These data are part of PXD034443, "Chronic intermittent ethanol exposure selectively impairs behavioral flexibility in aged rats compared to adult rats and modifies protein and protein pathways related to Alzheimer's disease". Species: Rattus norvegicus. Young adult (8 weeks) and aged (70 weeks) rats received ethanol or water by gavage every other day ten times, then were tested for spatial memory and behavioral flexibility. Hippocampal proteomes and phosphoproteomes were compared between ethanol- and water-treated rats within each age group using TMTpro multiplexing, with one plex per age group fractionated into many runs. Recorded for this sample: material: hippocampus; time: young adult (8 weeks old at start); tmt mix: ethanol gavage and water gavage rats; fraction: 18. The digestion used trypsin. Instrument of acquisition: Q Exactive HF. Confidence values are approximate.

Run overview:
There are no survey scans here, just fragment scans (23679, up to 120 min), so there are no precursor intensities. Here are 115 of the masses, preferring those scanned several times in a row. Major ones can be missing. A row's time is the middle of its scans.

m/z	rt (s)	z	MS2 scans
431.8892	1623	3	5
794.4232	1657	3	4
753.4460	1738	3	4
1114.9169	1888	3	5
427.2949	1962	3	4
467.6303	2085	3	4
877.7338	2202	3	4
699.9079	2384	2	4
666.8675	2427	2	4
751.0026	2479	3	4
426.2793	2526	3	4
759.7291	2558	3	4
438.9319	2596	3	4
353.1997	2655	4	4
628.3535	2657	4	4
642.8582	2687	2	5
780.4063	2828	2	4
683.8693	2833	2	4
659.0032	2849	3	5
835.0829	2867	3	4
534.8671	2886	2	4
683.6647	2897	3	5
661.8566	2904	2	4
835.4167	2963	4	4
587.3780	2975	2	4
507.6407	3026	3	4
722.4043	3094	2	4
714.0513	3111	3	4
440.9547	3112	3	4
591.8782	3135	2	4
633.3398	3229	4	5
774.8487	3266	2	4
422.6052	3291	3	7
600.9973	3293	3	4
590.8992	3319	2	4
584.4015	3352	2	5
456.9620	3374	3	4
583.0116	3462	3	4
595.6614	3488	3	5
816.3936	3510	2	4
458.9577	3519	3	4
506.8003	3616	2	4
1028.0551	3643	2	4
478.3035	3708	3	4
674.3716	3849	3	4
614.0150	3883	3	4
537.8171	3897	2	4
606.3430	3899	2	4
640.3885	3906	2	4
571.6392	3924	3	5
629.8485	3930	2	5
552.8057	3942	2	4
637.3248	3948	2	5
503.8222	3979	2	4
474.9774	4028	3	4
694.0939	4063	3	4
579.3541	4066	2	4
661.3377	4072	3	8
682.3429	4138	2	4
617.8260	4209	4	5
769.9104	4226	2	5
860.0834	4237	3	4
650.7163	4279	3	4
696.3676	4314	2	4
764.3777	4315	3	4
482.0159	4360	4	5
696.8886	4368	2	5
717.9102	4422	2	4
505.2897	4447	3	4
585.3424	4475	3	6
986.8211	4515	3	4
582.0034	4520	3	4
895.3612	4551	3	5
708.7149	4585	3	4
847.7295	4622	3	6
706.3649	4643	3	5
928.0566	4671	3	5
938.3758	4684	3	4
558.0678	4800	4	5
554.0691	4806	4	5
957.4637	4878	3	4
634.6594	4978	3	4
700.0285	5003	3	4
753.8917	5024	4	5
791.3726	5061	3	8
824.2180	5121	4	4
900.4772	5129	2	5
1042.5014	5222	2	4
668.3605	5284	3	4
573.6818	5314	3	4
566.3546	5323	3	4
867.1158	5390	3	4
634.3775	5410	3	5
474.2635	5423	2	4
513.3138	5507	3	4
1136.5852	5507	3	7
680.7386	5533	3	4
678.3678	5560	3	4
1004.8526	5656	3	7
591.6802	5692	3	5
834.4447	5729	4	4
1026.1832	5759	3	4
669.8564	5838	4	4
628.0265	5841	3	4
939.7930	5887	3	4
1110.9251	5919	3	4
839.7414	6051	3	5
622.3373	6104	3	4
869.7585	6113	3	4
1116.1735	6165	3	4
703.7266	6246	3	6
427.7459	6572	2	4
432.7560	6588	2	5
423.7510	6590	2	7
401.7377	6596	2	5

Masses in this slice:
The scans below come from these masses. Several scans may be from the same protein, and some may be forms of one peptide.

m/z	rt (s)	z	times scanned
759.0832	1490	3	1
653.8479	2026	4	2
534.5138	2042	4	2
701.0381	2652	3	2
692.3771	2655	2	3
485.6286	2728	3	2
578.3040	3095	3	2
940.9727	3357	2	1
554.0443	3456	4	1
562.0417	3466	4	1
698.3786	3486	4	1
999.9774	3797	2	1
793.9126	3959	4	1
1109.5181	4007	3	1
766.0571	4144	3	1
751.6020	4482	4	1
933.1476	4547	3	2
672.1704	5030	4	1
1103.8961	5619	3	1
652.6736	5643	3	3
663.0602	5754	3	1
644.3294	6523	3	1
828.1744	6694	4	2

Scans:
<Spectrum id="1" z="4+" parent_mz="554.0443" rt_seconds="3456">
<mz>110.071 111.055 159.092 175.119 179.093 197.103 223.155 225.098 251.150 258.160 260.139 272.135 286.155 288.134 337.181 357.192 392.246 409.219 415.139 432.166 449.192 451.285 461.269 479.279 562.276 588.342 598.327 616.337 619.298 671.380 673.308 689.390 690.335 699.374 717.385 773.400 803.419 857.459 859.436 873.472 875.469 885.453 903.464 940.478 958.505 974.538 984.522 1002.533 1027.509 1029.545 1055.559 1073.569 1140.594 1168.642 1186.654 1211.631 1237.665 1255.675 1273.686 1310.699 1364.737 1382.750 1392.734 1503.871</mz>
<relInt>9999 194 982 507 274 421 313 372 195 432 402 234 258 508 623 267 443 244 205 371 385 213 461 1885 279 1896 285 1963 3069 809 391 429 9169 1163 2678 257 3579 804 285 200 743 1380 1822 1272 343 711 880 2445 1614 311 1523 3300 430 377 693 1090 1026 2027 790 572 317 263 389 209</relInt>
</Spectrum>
Top hit: [+304.2071]-SSHTWVALSHIAGLC[+57.0215]NR (prob. 99%)
Protein: Sodium/potassium-transporting ATPase subunit alpha-3 (Atp1a3, P06687)
Annotation:
175.119: y1
449.192: y3
225.098: y3^2
562.276: y4
619.298: y5
690.335: y6
803.419: y7
940.478: y8
1027.509: y9
1140.594: y10
1211.631: y11
1310.699: y12
392.246: b1
479.279: b2
616.337: b3
717.385: b4
903.464: b5
1002.533: b6
1073.569: b7
1186.654: b8
1273.686: b9
272.135: y2-17
432.166: y3-17
673.308: y6-17
859.436: y15-17^2
461.269: b2-18
598.327: b3-18
699.374: b4-18
885.453: b5-18
984.522: b6-18
1055.559: b7-18
1168.642: b8-18
1255.675: b9-18
1392.734: b10-18
451.285: a2
588.342: a3
689.390: a4
875.469: a5
974.538: a6
223.155: internal HI-28
251.150: internal HI
258.160: internal WV-28
260.139: internal TW-28
286.155: internal WV
288.134: internal TW
357.192: internal WVA
409.219: internal ALSH
110.071: Imm-H
159.092: Imm-W

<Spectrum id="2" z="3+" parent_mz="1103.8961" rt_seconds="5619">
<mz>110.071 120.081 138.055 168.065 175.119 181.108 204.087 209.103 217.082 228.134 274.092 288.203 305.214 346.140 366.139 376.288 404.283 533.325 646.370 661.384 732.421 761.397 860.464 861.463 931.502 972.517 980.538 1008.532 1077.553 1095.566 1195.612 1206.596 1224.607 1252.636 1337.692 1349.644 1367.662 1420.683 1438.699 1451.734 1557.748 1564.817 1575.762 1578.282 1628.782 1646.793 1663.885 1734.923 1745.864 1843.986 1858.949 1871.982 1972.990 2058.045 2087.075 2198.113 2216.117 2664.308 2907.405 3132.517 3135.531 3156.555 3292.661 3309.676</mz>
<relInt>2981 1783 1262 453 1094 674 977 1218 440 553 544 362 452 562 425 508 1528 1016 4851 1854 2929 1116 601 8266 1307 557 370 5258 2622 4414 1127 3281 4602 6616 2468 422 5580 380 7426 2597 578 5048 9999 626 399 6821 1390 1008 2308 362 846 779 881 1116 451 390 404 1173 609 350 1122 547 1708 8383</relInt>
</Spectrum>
Top hit: [+304.2071]-VEQAEFSELNLVAHADGTYAVDMQVLR (prob. 99%)
Protein: Synapsin-2 (Syn2, Q63537)
Annotation:
175.119: y1
288.203: y2
646.370: y5
761.397: y6
860.464: y7
931.502: y8
1195.612: y10
1252.636: y11
1367.662: y12
1438.699: y13
1575.762: y14
1646.793: y15
1745.864: y16
1858.949: y17
1972.990: y18
404.283: b1
533.325: b2
661.384: b3
732.421: b4
861.463: b5
1008.532: b6
1095.566: b7
1224.607: b8
1337.692: b9
1451.734: b10
1564.817: b11
1663.885: b12
1734.923: b13
1871.982: b14
2058.045: b16
2216.117: b18
2664.308: b22
1349.644: y12-18
1420.683: y13-18
1557.748: y14-18
1628.782: y15-18
1077.553: b7-18
1206.596: b8-18
2198.113: b18-18
376.288: a1
980.538: a6
1843.986: a14
3309.676: precursor
181.108: internal AH-28
209.103: internal AH
217.082: internal SE
228.134: internal LN
346.140: internal VDM
110.071: Imm-H
120.081: Imm-F
305.214: tag ion

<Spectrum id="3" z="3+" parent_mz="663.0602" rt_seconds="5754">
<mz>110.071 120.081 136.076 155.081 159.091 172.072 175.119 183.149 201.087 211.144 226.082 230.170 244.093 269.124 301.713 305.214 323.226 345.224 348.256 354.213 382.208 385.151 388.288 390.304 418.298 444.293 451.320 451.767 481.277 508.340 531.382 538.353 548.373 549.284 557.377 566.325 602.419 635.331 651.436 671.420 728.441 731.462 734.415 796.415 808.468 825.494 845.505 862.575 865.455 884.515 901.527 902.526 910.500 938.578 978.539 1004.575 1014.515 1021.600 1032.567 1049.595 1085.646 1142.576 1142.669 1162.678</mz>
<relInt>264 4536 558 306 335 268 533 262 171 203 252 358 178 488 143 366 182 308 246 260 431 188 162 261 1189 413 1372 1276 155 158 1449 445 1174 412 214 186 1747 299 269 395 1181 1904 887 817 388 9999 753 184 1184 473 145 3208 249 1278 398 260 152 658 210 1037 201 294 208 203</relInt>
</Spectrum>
Top hit: [+304.2071]-ILAENGFLPGNLVGIR (prob. 99%)
Protein: Sodium/potassium-transporting ATPase subunit alpha-3 (Atp1a3, P06687)
Annotation:
175.119: y1
345.224: y3
444.293: y4
557.377: y5
671.420: y6
728.441: y7
825.494: y8
938.578: y9
1085.646: y10
1142.669: y11
418.298: b1
531.382: b2
602.419: b3
731.462: b4
845.505: b5
902.526: b6
1049.595: b7
1162.678: b8
808.468: y8-17
884.515: b6-18
1032.567: b7-17
390.304: a1
1021.600: a7
155.081: internal PG
172.072: internal NG
183.149: internal LP-28
201.087: internal AE
211.144: internal LP
226.082: internal EN-18
244.093: internal EN
269.124: internal PGN
382.208: internal LPGN
481.277: internal PGNLV
120.081: Imm-F
305.214: tag ion

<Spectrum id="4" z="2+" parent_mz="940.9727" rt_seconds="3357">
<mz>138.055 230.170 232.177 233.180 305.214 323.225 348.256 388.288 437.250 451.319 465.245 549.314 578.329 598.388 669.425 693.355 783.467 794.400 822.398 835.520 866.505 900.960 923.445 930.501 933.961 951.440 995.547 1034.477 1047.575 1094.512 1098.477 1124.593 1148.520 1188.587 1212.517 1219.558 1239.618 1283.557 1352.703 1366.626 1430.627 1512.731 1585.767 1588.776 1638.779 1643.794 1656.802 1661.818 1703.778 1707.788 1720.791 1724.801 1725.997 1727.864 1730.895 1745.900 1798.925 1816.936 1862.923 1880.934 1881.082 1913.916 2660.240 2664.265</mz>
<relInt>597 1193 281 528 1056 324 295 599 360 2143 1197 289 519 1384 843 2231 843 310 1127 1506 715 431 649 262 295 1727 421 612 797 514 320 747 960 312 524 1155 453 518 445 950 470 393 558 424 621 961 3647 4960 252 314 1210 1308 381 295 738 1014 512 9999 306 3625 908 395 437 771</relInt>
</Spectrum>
Top hit: [+304.2071]-C[+57.0215]LDEEM[+15.9949]NAFK[+304.2071] (prob. 99%)
Protein: Septin (Septin6, A0A8I6AA08)
Annotation:
451.319: y1
598.388: y2
669.425: y3
783.467: y4
930.501: y5
1188.587: y7
465.245: b1
578.329: b2
693.355: b3
822.398: b4
951.440: b5
1098.477: b6
1212.517: b7
1283.557: b8
1430.627: b9
866.505: y5-64
995.547: y6-64
1124.593: y7-64
1239.618: y8-64
1352.703: y9-64
1034.477: b6-64
1148.520: b7-64
1219.558: b8-64
1366.626: b9-64
437.250: a1
794.400: a4
923.445: a5
1880.934: precursor
305.214: tag ion

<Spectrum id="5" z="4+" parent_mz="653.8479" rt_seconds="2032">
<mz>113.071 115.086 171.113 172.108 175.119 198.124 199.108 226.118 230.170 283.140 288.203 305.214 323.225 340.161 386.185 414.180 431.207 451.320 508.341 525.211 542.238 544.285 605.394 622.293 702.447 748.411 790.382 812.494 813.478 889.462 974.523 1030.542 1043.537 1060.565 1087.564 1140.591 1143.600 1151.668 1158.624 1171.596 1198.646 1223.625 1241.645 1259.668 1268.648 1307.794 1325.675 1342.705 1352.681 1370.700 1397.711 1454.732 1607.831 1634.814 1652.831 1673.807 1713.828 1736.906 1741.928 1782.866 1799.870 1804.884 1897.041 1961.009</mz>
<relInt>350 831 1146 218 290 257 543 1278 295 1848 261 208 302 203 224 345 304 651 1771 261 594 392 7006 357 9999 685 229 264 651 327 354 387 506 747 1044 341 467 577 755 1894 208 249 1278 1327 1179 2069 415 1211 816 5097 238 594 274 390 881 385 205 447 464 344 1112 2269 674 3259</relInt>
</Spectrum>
Top hit: TPPQRPAPQGGPGQPQGMQPPGK[+304.2071] (prob. 90%)
Protein: Synapsin-2 (Syn2, Q63537)
Annotation:
451.320: y1
508.341: y2
605.394: y3
702.447: y4
199.108: b2
748.411: b7
1030.542: b10
1087.564: b11
544.285: b11^2
1241.645: b13
1782.866: b18
813.478: y5-17
1223.625: b13-18
1352.681: b14-17
1634.814: b17-17
171.113: a2
198.124: internal PQ-28
226.118: internal PQ
283.140: internal PQG
340.161: internal PQGG
414.180: internal PQGM
542.238: internal PQGMQ
305.214: tag ion

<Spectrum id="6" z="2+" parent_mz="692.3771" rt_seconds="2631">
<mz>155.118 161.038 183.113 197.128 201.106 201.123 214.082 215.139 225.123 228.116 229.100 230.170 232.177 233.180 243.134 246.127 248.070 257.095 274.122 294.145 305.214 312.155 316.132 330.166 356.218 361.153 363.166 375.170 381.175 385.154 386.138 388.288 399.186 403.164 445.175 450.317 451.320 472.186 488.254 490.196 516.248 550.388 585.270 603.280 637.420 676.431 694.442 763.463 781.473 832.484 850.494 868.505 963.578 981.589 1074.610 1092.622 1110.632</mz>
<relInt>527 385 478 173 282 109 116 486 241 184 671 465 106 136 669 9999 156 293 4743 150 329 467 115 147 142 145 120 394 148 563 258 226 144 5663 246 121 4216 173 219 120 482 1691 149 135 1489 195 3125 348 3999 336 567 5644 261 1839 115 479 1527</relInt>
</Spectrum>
Top hit: C[+57.0215]IELSSGSVK[+304.2071] (prob. 99%)
Protein: Sodium/potassium-transporting ATPase subunit alpha-3 (Atp1a3, P06687)
Annotation:
451.320: y1
550.388: y2
637.420: y3
694.442: y4
781.473: y5
868.505: y6
981.589: y7
1110.632: y8
274.122: b2
403.164: b3
516.248: b4
603.280: b5
676.431: y4-18
763.463: y5-18
850.494: y6-18
963.578: y7-18
1092.622: y8-18
385.154: b3-18
585.270: b5-18
246.127: a2
375.170: a3
488.254: a4
183.113: internal LS-18
201.123: internal LS
215.139: internal IE-28
225.123: internal IE-18
243.134: internal IE
312.155: internal ELS-18
330.166: internal ELS
356.218: internal IEL
305.214: tag ion

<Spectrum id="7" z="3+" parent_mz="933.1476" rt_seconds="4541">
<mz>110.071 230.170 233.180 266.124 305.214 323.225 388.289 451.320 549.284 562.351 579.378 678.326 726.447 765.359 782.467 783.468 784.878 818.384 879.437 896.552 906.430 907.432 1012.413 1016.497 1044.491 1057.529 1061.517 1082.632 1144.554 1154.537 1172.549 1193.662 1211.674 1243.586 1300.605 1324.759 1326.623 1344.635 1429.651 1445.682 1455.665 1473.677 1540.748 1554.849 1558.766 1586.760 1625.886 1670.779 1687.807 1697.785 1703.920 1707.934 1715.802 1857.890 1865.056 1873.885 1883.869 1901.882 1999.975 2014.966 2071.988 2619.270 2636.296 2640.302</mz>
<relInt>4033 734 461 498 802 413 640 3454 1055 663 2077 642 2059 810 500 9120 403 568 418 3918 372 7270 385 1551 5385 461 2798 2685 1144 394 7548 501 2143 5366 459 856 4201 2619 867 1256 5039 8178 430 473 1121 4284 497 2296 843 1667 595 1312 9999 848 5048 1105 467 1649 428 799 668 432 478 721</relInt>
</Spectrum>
Top hit: [+304.2071]-EDESAAHQATEIEWLGFQK[+304.2071] (prob. 99%)
Protein: Ermin (Ermn, Q5RJL0)
Annotation:
451.320: y1
579.378: y2
726.447: y3
783.468: y4
896.552: y5
1082.632: y6
1211.674: y7
1324.759: y8
1554.849: y10
1625.886: y11
549.284: b2
678.326: b3
765.359: b4
907.432: b6
1044.491: b7
1172.549: b8
1243.586: b9
1344.635: b10
1473.677: b11
1586.760: b12
1715.802: b13
1901.882: b14
2014.966: b15
2071.988: b16
562.351: y2-17
1193.662: y7-18
818.384: b5-18
1154.537: b8-18
1326.623: b10-18
1455.665: b11-18
784.878: b12-18^2
1697.785: b13-18
1883.869: b14-18
879.437: a6
1016.497: a7
1144.554: a8
1445.682: a11
1558.766: a12
1687.807: a13
1873.885: a14
266.124: internal HQ
110.071: Imm-H
305.214: tag ion

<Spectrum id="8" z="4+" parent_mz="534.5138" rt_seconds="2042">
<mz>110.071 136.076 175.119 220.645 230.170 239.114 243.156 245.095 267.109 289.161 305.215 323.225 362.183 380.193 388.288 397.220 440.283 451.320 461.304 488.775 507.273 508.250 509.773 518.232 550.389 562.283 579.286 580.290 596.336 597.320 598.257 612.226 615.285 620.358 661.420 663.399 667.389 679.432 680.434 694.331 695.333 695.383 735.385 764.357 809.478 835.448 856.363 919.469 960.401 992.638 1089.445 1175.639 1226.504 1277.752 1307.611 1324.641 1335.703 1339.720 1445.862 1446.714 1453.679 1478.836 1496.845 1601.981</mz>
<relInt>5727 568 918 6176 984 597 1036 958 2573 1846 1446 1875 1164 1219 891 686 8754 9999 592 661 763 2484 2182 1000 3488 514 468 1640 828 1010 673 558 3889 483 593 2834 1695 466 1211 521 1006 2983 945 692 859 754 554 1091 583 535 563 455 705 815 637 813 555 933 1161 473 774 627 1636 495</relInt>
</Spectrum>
Top hit: [+304.2071]-YQLSIHETEDPNDNR (prob. 99%)
Protein: Sodium/potassium-transporting ATPase subunit alpha-3 (Atp1a3, P06687)
Annotation:
175.119: y1
289.161: y2
518.232: y4
615.285: y5
960.401: y8
1089.445: y9
1226.504: y10
596.336: b2
1175.639: b7
598.257: y5-17
440.283: a1
362.183: internal IHE-18
380.193: internal IHE
110.071: Imm-H
136.076: Imm-Y
305.215: tag ion

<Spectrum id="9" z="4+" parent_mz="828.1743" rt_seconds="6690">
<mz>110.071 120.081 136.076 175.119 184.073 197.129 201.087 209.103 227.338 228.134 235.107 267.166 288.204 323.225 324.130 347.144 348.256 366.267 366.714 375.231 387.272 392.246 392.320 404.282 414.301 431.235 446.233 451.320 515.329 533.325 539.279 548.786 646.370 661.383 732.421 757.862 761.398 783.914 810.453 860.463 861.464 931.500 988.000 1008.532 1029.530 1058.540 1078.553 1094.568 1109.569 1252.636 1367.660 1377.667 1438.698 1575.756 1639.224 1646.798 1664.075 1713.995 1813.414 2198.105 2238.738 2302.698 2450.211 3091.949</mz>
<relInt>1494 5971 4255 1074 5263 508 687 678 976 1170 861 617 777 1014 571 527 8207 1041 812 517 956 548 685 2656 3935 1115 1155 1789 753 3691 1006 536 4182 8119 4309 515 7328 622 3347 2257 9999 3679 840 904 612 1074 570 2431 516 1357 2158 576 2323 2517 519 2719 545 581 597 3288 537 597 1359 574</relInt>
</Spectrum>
The same neutral mass as scan 2, in a different charge state, but 18 min later. The peaks in common include that scan's y6, y7, y8, y11, y12, y13, y14 and y15.
Top hit: [+304.2071]-VEQAEFSELNLVAHADGTYAVDMQVLR (prob. 99%)
Protein: Synapsin-2 (Syn2, Q63537)
Annotation:
175.119: y1
288.204: y2
387.272: y3
515.329: y4
646.370: y5
761.398: y6
860.463: y7
931.500: y8
1094.568: y9
1252.636: y11
1367.660: y12
1438.698: y13
1575.756: y14
1646.798: y15
404.282: b1
533.325: b2
661.383: b3
732.421: b4
861.464: b5
1008.532: b6
1029.530: b16^2
2450.211: b20
539.279: y9-17^2
2198.105: b18-18
201.087: internal AE
209.103: internal AH
228.134: internal LN
235.107: internal FS
324.130: internal HAD
110.071: Imm-H
120.081: Imm-F
136.076: Imm-Y

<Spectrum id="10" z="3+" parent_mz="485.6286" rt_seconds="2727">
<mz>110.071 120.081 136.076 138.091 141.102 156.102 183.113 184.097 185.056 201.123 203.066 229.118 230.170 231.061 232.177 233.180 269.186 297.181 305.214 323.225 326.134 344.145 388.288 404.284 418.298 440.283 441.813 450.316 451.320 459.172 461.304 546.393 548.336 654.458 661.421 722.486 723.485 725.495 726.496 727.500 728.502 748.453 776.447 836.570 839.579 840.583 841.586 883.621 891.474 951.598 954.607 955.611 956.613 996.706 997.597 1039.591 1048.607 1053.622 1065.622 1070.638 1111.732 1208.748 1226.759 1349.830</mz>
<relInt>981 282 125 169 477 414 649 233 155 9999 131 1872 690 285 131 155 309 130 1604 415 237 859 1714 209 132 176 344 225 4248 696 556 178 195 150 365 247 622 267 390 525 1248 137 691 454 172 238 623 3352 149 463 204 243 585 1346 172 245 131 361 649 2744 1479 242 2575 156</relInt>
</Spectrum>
Top hit: DLDDLK[+304.2071]K[+304.2071] (prob. 95%)
Protein: Sodium/potassium-transporting ATPase subunit alpha-3 (Atp1a3, P06687)
Annotation:
451.320: y1
883.621: y2
996.706: y3
1111.732: y4
1226.759: y5
229.118: b2
344.145: b3
459.172: b4
1208.748: y5-18
661.421: y6-18^2
326.134: b3-18
201.123: a2
203.066: internal DD-28
231.061: internal DD
546.393: internal LK[+304.2071]
776.447: internal DDLK[+304.2071]
305.214: tag ion

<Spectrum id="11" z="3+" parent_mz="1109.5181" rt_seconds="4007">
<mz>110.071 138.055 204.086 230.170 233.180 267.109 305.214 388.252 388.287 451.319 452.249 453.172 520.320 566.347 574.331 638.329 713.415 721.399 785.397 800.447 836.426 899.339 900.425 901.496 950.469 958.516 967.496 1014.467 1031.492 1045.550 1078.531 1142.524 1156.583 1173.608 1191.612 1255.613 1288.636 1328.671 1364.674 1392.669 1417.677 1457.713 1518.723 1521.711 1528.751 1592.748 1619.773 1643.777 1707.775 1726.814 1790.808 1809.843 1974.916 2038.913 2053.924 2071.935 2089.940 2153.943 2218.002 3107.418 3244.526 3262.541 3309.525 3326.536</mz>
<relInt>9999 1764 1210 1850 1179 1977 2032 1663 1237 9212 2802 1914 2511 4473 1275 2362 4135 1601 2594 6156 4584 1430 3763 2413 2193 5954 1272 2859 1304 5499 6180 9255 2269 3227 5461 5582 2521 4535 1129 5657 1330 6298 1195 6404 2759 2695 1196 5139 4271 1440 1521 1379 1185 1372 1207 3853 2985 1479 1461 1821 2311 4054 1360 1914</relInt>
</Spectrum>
Top hit: [+304.2071]-M[+15.9949]WFDNQIHEADTTEDQSGTSFDK[+304.2071] (prob. 95%); or [+304.2071]-MW[+15.9949]FDNQIHEADTTEDQSGTSFDK[+304.2071] (prob. 5%)
The site of the modification is ambiguous.
Protein: Sodium/potassium-transporting ATPase subunit alpha-3 (Atp1a3, P06687)
Annotation (top candidate):
451.319: y1
566.347: y2
713.415: y3
800.447: y4
901.496: y5
958.516: y6
1045.550: y7
1173.608: y8
1288.636: y9
1417.677: y10
1518.723: y11
1619.773: y12
2071.935: y16
452.249: b1
638.329: b2
785.397: b3
900.425: b4
1014.467: b5
1142.524: b6
1255.613: b7
1392.669: b8
1521.711: b9
1592.748: b10
1707.775: b11
2038.913: b14
2153.943: b15
1156.583: y8-17
2053.924: y16-18
574.331: b2-64
721.399: b3-64
836.426: b4-64
950.469: b5-64
1078.531: b6-64
1191.612: b7-64
1328.671: b8-64
1457.713: b9-64
1528.751: b10-64
1643.777: b11-64
1790.808: b12-18
1974.916: b14-64
2089.940: b15-64
2218.002: b16-64
1364.674: a8
3326.536: precursor
267.109: internal HE
453.172: internal HEAD
110.071: Imm-H
305.214: tag ion

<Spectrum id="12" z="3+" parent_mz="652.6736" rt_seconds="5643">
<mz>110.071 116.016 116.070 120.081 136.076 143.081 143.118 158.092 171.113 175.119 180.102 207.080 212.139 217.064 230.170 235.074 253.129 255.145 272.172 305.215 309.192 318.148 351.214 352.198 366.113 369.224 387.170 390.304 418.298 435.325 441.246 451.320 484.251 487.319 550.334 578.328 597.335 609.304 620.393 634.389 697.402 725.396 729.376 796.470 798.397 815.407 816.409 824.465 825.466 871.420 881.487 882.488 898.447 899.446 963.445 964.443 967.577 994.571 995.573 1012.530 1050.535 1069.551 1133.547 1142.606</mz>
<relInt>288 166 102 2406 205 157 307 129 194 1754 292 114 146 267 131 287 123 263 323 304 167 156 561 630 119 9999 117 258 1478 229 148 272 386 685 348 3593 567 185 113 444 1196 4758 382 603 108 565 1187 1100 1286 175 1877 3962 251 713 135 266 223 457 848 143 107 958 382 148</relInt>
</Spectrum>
Top hit: [+304.2071]-LC[+57.0215]FVGLM[+15.9949]SMIDPPR (prob. 98%)
Protein: Sodium/potassium-transporting ATPase subunit alpha-3 (Atp1a3, P06687) (or a close relative)
Annotation:
175.119: y1
272.172: y2
369.224: y3
484.251: y4
597.335: y5
815.407: y7
418.298: b1
578.328: b2
725.396: b3
824.465: b4
881.487: b5
994.571: b6
158.092: y1-17
255.145: y2-17
351.214: y3-18
352.198: y3-17
898.447: y8-64
390.304: a1
550.334: a2
697.402: a3
796.470: a4
143.118: internal GL-28
171.113: internal GL
207.080: internal M[+15.9949]S-28
217.064: internal M[+15.9949]S-18
235.074: internal M[+15.9949]S
318.148: internal GLM[+15.9949]
366.113: internal M[+15.9949]SM
120.081: Imm-F
305.215: tag ion

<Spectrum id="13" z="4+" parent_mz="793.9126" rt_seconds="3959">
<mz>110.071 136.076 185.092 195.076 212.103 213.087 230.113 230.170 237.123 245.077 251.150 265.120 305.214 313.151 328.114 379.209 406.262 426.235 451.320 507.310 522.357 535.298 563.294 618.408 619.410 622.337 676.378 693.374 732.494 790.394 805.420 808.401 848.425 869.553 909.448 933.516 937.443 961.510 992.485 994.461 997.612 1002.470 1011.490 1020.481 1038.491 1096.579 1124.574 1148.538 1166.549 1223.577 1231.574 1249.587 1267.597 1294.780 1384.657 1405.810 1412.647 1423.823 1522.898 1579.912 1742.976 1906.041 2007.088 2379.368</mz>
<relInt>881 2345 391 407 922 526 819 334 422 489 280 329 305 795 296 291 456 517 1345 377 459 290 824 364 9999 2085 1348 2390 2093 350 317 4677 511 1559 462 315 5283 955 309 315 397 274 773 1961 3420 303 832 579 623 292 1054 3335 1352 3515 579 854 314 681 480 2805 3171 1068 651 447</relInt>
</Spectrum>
Top hit: [+304.2071]-TTDADETQTYYGVEPSLQHLPAK[+304.2071] (prob. 99%)
Protein: Ermin (Ermn, Q5RJL0)
Annotation:
451.320: y1
522.357: y2
619.410: y3
732.494: y4
869.553: y5
997.612: y6
1294.780: y9
1423.823: y10
1522.898: y11
1579.912: y12
1742.976: y13
1906.041: y14
2007.088: y15
406.262: b1
507.310: b2
622.337: b3
693.374: b4
808.401: b5
937.443: b6
1038.491: b7
1166.549: b8
1267.597: b9
1405.810: y10-18
790.394: b5-18
1020.481: b7-18
1148.538: b8-18
1249.587: b9-18
1412.647: b10-18
909.448: a6
185.092: internal PS
212.103: internal TQ-18
230.113: internal TQ
237.123: internal TY-28
245.077: internal DE
251.150: internal HL
265.120: internal TY
379.209: internal LQH
426.235: internal PSLQ
563.294: internal PSLQH
676.378: internal PSLQHL
110.071: Imm-H
136.076: Imm-Y
305.214: tag ion

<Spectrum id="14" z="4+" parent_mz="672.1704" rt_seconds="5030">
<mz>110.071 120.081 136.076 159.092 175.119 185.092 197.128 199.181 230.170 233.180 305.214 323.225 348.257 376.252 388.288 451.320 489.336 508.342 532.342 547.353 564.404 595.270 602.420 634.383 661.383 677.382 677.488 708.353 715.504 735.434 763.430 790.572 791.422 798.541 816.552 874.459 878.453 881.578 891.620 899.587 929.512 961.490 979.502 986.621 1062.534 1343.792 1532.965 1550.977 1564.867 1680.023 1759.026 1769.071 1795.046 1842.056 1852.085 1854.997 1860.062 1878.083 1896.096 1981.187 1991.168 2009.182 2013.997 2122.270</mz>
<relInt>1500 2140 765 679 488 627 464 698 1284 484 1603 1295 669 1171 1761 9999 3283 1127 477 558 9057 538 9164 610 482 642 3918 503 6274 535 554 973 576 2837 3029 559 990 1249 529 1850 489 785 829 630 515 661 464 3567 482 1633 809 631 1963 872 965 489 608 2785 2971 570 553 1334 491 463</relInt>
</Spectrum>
Top hit: [+304.2071]-ALLLTTSNK[+304.2071]EDTLLLK[+304.2071] (prob. 99%)
Protein: Tax1-binding protein 1 homolog (Tax1bp1, Q66HA4)
Annotation:
451.320: y1
564.404: y2
677.488: y3
790.572: y4
891.620: y5
1769.071: y10
376.252: b1
489.336: b2
602.420: b3
715.504: b4
816.552: b5
1550.977: b9
1680.023: b10
1795.046: b11
1896.096: b12
2009.182: b13
2122.270: b14
798.541: b5-18
899.587: b6-18
986.621: b7-18
1532.965: b9-18
1878.083: b12-18
1991.168: b13-18
348.257: a1
1981.187: a13
547.353: internal NK[+304.2071]
634.383: internal SNK[+304.2071]
677.382: internal K[+304.2071]ED
735.434: internal TSNK[+304.2071]
763.430: internal SNK[+304.2071]E
791.422: internal NK[+304.2071]ED
305.214: tag ion

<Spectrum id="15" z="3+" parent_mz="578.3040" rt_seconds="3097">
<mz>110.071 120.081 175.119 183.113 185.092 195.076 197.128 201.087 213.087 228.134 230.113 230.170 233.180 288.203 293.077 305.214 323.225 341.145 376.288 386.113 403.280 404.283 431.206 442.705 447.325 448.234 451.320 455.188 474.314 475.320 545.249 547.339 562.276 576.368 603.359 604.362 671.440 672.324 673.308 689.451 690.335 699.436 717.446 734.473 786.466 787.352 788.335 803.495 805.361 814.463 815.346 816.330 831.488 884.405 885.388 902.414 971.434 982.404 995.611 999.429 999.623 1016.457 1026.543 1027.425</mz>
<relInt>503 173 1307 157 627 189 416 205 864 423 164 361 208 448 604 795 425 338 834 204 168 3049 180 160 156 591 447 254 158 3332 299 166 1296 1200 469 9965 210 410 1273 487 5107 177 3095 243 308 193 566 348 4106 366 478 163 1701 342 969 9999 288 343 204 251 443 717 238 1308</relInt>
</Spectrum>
Top hit: [+304.2071]-VAELNPDQNC[+57.0215]IR (prob. 99%)
Protein: Sulfide:quinone oxidoreductase, mitochondrial (Sqor, A0A9K3Y7D1)
Annotation:
175.119: y1
288.203: y2
448.234: y3
562.276: y4
690.335: y5
805.361: y6
902.414: y7
1016.457: y8
404.283: b1
475.320: b2
604.362: b3
717.446: b4
831.488: b5
431.206: y3-17
545.249: y4-17
673.308: y5-17
787.352: y6-18
788.335: y6-17
884.405: y7-18
885.388: y7-17
442.705: y7-18^2
999.429: y8-17
699.436: b4-18
814.463: b5-17
1026.543: b7-17
376.288: a1
447.325: a2
576.368: a3
689.451: a4
803.495: a5
185.092: internal PD-28
201.087: internal AE
213.087: internal PD
228.134: internal LN
341.145: internal PDQ
455.188: internal NPDQ
305.214: tag ion

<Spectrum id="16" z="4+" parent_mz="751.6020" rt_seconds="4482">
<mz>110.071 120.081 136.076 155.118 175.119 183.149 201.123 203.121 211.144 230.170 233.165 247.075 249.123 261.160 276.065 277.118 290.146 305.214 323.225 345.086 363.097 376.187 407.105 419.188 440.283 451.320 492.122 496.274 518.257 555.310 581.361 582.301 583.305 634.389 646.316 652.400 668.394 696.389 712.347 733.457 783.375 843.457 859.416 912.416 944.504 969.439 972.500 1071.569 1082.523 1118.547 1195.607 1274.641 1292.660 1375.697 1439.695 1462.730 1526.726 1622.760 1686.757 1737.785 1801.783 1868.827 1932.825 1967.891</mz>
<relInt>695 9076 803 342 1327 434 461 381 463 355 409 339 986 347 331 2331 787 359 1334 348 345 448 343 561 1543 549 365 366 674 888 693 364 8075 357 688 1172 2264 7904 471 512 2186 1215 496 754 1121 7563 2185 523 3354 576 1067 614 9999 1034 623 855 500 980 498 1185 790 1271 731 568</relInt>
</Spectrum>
Top hit: [+304.2071]-DYIFEVMDC[+57.0215]SM[+15.9949]PLIGEHQVEDR (prob. 98%)
Protein: Synapsin-2 (Syn2, Q63537)
Annotation:
175.119: y1
290.146: y2
419.188: y3
518.257: y4
646.316: y5
783.375: y6
912.416: y7
969.439: y8
1082.523: y9
1195.607: y10
1292.660: y11
1439.695: y12
1526.726: y13
1686.757: y14
1801.783: y15
1932.825: y16
583.305: b2
696.389: b3
843.457: b4
972.500: b5
1071.569: b6
1274.641: y11-18
1375.697: y12-64
1462.730: y13-64
1622.760: y14-64
1737.785: y15-64
1868.827: y16-64
1967.891: y17-64
555.310: a2
668.394: a3
944.504: a5
183.149: internal PL-28
211.144: internal PL
233.165: internal IF-28
247.075: internal MD
249.123: internal FE-28
261.160: internal IF
276.065: internal DC[+57.0215]
277.118: internal FE
345.086: internal DC[+57.0215]S-18
363.097: internal DC[+57.0215]S
376.187: internal FEV
407.105: internal MDC[+57.0215]
110.071: Imm-H
120.081: Imm-F
136.076: Imm-Y
305.214: tag ion

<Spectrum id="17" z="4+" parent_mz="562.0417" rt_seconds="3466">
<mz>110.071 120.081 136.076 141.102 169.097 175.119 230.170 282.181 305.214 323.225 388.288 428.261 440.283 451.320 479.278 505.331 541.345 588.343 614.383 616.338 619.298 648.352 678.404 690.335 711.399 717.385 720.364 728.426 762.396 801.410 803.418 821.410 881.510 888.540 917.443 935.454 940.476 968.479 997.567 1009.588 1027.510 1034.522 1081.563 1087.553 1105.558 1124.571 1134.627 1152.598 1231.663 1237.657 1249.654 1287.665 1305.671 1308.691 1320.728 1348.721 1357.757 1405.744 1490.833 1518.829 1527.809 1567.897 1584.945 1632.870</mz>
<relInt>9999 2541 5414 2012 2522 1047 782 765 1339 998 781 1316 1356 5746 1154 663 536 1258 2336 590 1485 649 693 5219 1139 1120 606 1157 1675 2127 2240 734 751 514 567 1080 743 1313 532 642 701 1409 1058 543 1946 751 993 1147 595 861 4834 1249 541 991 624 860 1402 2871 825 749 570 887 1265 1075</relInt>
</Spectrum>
Compared with scan 1, this peptide measures about 31.99 Da heavier. Shared peaks include that scan's b3, b4, y1, y5, y6, y7, y8 and y9. Shifted by that mass: that scan's b5 to 935.454, b6 to 1034.522, b7 to 1105.558, b9 to 1305.671.
Top hit: [+304.2071]-SSHTW[+31.9898]VALSHIAGLC[+57.0215]NR (prob. 90%)
Protein: Sodium/potassium-transporting ATPase subunit alpha-3 (Atp1a3, P06687)
Annotation:
175.119: y1
619.298: y5
690.335: y6
803.418: y7
940.476: y8
1027.510: y9
479.278: b2
616.338: b3
717.385: b4
935.454: b5
1034.522: b6
1105.558: b7
1305.671: b9
917.443: b5-18
1087.553: b7-18
1287.665: b9-18
588.343: a3
110.071: Imm-H
305.214: tag ion

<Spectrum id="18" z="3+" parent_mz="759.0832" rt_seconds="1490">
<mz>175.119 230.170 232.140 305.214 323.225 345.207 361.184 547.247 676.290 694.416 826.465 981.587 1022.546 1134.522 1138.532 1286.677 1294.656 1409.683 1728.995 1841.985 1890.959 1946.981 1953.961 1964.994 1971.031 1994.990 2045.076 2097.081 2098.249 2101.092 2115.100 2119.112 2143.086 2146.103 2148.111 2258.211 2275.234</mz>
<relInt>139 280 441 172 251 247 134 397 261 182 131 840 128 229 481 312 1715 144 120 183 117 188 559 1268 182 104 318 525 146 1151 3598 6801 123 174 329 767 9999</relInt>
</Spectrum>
Top hit: [+304.2071]-EK[+304.2071]N[+0.9840]GK[+304.2071]EEGEEGR (prob. 99%)
Protein: Nodal modulator 1 (Nomo1, D3ZSA9)
Annotation:
175.119: y1
232.140: y2
361.184: y3
547.247: y5
676.290: y6
1294.656: y9
1409.683: y10
1841.985: y11
981.587: b3
1728.995: b7
1022.546: b10^2
2275.234: precursor
305.214: tag ion

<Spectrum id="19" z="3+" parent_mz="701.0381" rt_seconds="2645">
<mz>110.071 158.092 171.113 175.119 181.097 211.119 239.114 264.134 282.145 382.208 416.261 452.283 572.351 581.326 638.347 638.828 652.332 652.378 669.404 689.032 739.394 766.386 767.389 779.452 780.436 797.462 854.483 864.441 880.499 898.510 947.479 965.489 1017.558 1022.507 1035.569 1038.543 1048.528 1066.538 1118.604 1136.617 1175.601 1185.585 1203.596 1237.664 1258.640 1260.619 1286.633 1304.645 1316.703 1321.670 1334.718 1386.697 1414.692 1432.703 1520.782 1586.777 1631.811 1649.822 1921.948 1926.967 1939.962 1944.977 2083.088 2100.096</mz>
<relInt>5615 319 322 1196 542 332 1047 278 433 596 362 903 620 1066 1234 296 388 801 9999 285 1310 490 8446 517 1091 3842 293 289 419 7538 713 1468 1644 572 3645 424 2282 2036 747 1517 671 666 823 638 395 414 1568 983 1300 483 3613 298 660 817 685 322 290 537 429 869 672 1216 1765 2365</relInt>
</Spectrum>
Top hit: [+304.2071]-FEGEPTTHTQPGVQLR (prob. 99%)
Protein: Septin (Septin6, A0A8I6AA08)
Annotation:
175.119: y1
416.261: y3
572.351: y5
669.404: y6
797.462: y7
898.510: y8
1035.569: y9
1136.617: y10
1237.664: y11
1334.718: y12
1520.782: y14
1649.822: y15
452.283: b1
581.326: b2
638.347: b3
767.389: b4
864.441: b5
965.489: b6
1066.538: b7
1203.596: b8
1304.645: b9
1432.703: b10
1586.777: b12
158.092: y1-17
652.378: y6-17
780.436: y7-17
880.499: y8-18
1017.558: y9-18
1118.604: y10-18
1316.703: y12-18
1631.811: y15-18
947.479: b6-18
1048.528: b7-18
1185.585: b8-18
1286.633: b9-18
1414.692: b10-18
739.394: a4
1038.543: a7
1175.601: a8
211.119: internal TH-28
239.114: internal TH
382.208: internal QPGV
110.071: Imm-H

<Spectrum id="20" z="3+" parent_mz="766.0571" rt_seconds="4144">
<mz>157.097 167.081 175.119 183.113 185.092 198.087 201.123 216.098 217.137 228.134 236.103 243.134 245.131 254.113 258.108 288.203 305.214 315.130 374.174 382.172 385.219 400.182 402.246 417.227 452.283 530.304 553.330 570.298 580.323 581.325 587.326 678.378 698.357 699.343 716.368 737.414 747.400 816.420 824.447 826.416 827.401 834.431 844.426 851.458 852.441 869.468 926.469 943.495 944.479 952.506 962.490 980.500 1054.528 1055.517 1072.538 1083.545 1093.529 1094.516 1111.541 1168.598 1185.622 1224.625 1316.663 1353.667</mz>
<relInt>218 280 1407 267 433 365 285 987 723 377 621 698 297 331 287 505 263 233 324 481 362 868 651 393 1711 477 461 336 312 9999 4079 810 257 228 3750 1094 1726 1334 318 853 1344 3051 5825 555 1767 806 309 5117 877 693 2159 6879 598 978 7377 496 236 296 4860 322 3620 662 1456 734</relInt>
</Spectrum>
Top hit: [+304.2071]-FEPSSQMIEVQEGQNLR (prob. 99%)
Protein: Nodal modulator 1 (Nomo1, D3ZSA9)
Annotation:
175.119: y1
288.203: y2
402.246: y3
530.304: y4
587.326: y5
716.368: y6
844.426: y7
943.495: y8
1072.538: y9
1185.622: y10
1316.663: y11
452.283: b1
581.325: b2
678.378: b3
852.441: b5
980.500: b6
1111.541: b7
1224.625: b8
1353.667: b9
385.219: y3-17
570.298: y5-17
698.357: y6-18
699.343: y6-17
826.416: y7-18
827.401: y7-17
926.469: y8-17
1054.528: y9-18
1055.517: y9-17
1168.598: y10-17
747.400: b4-18
834.431: b5-18
962.490: b6-18
1093.529: b7-18
1094.516: b7-17
553.330: a2
824.447: a5
952.506: a6
1083.545: a7
157.097: internal PS-28
167.081: internal PS-18
185.092: internal PS
198.087: internal SQ-18
216.098: internal SQ
217.137: internal MI-28
228.134: internal VQ
243.134: internal IE
245.131: internal MI
258.108: internal QE
315.130: internal QEG
374.174: internal MIE
400.182: internal PSSQ
305.214: tag ion

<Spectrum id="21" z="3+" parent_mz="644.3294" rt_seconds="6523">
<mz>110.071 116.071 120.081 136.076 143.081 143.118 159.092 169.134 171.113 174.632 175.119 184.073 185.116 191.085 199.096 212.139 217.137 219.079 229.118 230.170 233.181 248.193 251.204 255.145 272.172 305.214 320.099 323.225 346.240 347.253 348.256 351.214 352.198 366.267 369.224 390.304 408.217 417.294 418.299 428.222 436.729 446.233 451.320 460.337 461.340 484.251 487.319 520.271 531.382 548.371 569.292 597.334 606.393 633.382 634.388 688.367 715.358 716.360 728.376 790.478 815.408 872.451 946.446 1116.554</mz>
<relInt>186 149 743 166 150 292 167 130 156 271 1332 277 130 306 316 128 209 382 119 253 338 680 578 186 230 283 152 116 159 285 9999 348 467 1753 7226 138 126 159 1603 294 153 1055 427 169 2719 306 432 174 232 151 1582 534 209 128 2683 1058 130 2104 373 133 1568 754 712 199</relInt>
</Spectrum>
Against scan 12, the neutral mass is about 25.03 Da lighter. The peaks in common include scan 12's b1, y1, y2, y3, y4, y5 and y7.
Top hit: [+304.2071]-LC[+47.9847]FVGLMSMIDPPR (prob. 90%)
Protein: Sodium/potassium-transporting ATPase subunit alpha-3 (Atp1a3, P06687) (or a close relative)
Annotation:
175.119: y1
272.172: y2
369.224: y3
185.116: y3^2
484.251: y4
597.334: y5
728.376: y6
815.408: y7
946.446: y8
418.299: b1
569.292: b2
716.360: b3
872.451: b5
255.145: y2-17
351.214: y3-18
352.198: y3-17
390.304: a1
688.367: a3
143.118: internal GL-28
171.113: internal GL
191.085: internal MS-28
219.079: internal MS
229.118: internal ID
120.081: Imm-F
305.214: tag ion

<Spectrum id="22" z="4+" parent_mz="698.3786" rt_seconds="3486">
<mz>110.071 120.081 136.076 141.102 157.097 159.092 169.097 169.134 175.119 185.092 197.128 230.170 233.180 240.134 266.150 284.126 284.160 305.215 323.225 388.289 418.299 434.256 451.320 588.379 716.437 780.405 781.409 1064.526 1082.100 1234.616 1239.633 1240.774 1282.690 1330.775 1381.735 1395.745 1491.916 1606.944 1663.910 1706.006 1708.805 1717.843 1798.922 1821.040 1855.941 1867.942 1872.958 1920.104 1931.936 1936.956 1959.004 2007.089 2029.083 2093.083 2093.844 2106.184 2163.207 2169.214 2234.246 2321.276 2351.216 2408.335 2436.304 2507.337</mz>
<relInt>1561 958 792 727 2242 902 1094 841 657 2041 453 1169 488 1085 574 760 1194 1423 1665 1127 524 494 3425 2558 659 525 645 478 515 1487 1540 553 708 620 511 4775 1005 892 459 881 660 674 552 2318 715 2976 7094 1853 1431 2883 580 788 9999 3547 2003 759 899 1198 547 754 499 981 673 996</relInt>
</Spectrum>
Top hit: SPVADSAGWVDVDK[+304.2071]ETLQHK[+304.2071] (prob. 99%)
Protein: Sulfide:quinone oxidoreductase, mitochondrial (Sqor, A0A9K3Y7D1)
Annotation:
451.320: y1
588.379: y2
716.437: y3
1491.916: y7
1606.944: y8
1706.006: y9
1821.040: y10
1920.104: y11
2106.184: y12
2163.207: y13
1082.100: y13^2
2234.246: y14
2321.276: y15
2436.304: y16
2507.337: y17
185.092: b2
284.160: b3
266.150: b3-18
157.097: a2
1395.745: precursor^2
110.071: Imm-H
159.092: Imm-W
305.215: tag ion

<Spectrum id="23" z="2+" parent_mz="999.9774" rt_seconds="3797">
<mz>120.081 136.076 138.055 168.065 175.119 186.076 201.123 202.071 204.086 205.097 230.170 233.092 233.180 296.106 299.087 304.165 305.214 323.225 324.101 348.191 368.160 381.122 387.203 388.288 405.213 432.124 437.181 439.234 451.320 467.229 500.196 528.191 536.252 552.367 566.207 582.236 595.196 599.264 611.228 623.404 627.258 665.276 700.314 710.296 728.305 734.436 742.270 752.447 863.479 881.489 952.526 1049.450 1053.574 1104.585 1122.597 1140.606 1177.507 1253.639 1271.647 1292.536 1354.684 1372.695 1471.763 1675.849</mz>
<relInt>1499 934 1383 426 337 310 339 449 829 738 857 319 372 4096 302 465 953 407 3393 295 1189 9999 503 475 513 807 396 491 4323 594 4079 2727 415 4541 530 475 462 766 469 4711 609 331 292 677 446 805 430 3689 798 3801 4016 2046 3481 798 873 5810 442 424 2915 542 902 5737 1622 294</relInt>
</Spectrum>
Top hit: C[+57.0215]YGFVTMSTAEEATK[+304.2071] (prob. 99%)
Protein: Scaffold attachment factor B1 (Safb, O88453)
Annotation:
451.320: y1
552.367: y2
623.404: y3
752.447: y4
881.489: y5
952.526: y6
1053.574: y7
1140.606: y8
1271.647: y9
1372.695: y10
1471.763: y11
1675.849: y13
324.101: b2
381.122: b3
528.191: b4
627.258: b5
728.305: b6
734.436: y4-18
863.479: y5-18
1122.597: y8-18
1253.639: y9-18
1354.684: y10-18
710.296: b6-18
296.106: a2
500.196: a4
599.264: a5
700.314: a6
201.123: internal VT
205.097: internal GF
304.165: internal GFV
348.191: internal FVT
368.160: internal YGF
405.213: internal GFVT
467.229: internal YGFV
120.081: Imm-F
136.076: Imm-Y
305.214: tag ion

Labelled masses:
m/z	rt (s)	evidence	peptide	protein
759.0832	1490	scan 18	[+304.2071]-EK[+304.2071]N[+0.9840]GK[+304.2071]EEGEEGR	Nomo1
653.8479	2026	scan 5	TPPQRPAPQGGPGQPQGMQPPGK[+304.2071]	Syn2
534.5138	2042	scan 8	[+304.2071]-YQLSIHETEDPNDNR	Atp1a3
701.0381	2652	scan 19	[+304.2071]-FEGEPTTHTQPGVQLR	Septin6
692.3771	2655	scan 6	C[+57.0215]IELSSGSVK[+304.2071]	Atp1a3
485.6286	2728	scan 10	DLDDLK[+304.2071]K[+304.2071]	Atp1a3
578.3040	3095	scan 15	[+304.2071]-VAELNPDQNC[+57.0215]IR	Sqor
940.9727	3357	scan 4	[+304.2071]-C[+57.0215]LDEEM[+15.9949]NAFK[+304.2071]	Septin6
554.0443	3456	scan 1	[+304.2071]-SSHTWVALSHIAGLC[+57.0215]NR	Atp1a3
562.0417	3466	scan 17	[+304.2071]-SSHTW[+31.9898]VALSHIAGLC[+57.0215]NR	Atp1a3
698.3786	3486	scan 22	SPVADSAGWVDVDK[+304.2071]ETLQHK[+304.2071]	Sqor
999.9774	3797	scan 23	C[+57.0215]YGFVTMSTAEEATK[+304.2071]	Safb
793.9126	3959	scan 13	[+304.2071]-TTDADETQTYYGVEPSLQHLPAK[+304.2071]	Ermn
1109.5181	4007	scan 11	[+304.2071]-M[+15.9949]WFDNQIHEADTTEDQSGTSFDK[+304.2071] (site uncertain)	Atp1a3
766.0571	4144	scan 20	[+304.2071]-FEPSSQMIEVQEGQNLR	Nomo1
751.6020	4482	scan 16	[+304.2071]-DYIFEVMDC[+57.0215]SM[+15.9949]PLIGEHQVEDR	Syn2
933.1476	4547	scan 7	[+304.2071]-EDESAAHQATEIEWLGFQK[+304.2071]	Ermn
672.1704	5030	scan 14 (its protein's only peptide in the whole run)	[+304.2071]-ALLLTTSNK[+304.2071]EDTLLLK[+304.2071]	Tax1bp1 (rests on one peptide)
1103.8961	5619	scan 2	[+304.2071]-VEQAEFSELNLVAHADGTYAVDMQVLR	Syn2
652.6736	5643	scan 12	[+304.2071]-LC[+57.0215]FVGLM[+15.9949]SMIDPPR	Atp1a3 (or a close relative)
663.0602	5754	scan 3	[+304.2071]-ILAENGFLPGNLVGIR	Atp1a3
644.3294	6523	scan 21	[+304.2071]-LC[+47.9847]FVGLMSMIDPPR	Atp1a3 (or a close relative)
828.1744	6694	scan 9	[+304.2071]-VEQAEFSELNLVAHADGTYAVDMQVLR	Syn2

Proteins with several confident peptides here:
- Scans 1, 3, 6, 8, 10, 11, 12, 17 and 21: 7 peptides of Sodium/potassium-transporting ATPase subunit alpha-3 (Atp1a3, P06687). These scans cover residues 21-27, 381-420, 449-458, 478-492, 573-586 and 862-877 of its 1013 residues. 1 of the peptides could also come from a close relative.
- Scans 2, 5, 9 and 16: 3 peptides of Synapsin-2 (Syn2, Q63537). These scans cover residues 144-170, 383-404 and 449-471 of its 586 residues.
- Scans 4 and 19: 2 peptides of Septin (Septin6, A0A8I6AA08). These scans cover residues 67-82 and 388-397 of its 448 residues.
- Scans 7 and 13: 2 peptides of Ermin (Ermn, Q5RJL0). These scans cover residues 32-54 and 142-160 of its 282 residues.
- Scans 15 and 22: 2 peptides of Sulfide:quinone oxidoreductase, mitochondrial (Sqor, A0A9K3Y7D1). These scans cover residues 118-129 and 307-326 of its 450 residues.
- Scans 18 and 20: 2 peptides of Nodal modulator 1 (Nomo1, D3ZSA9). These scans cover residues 714-725 and 927-943 of its 1230 residues.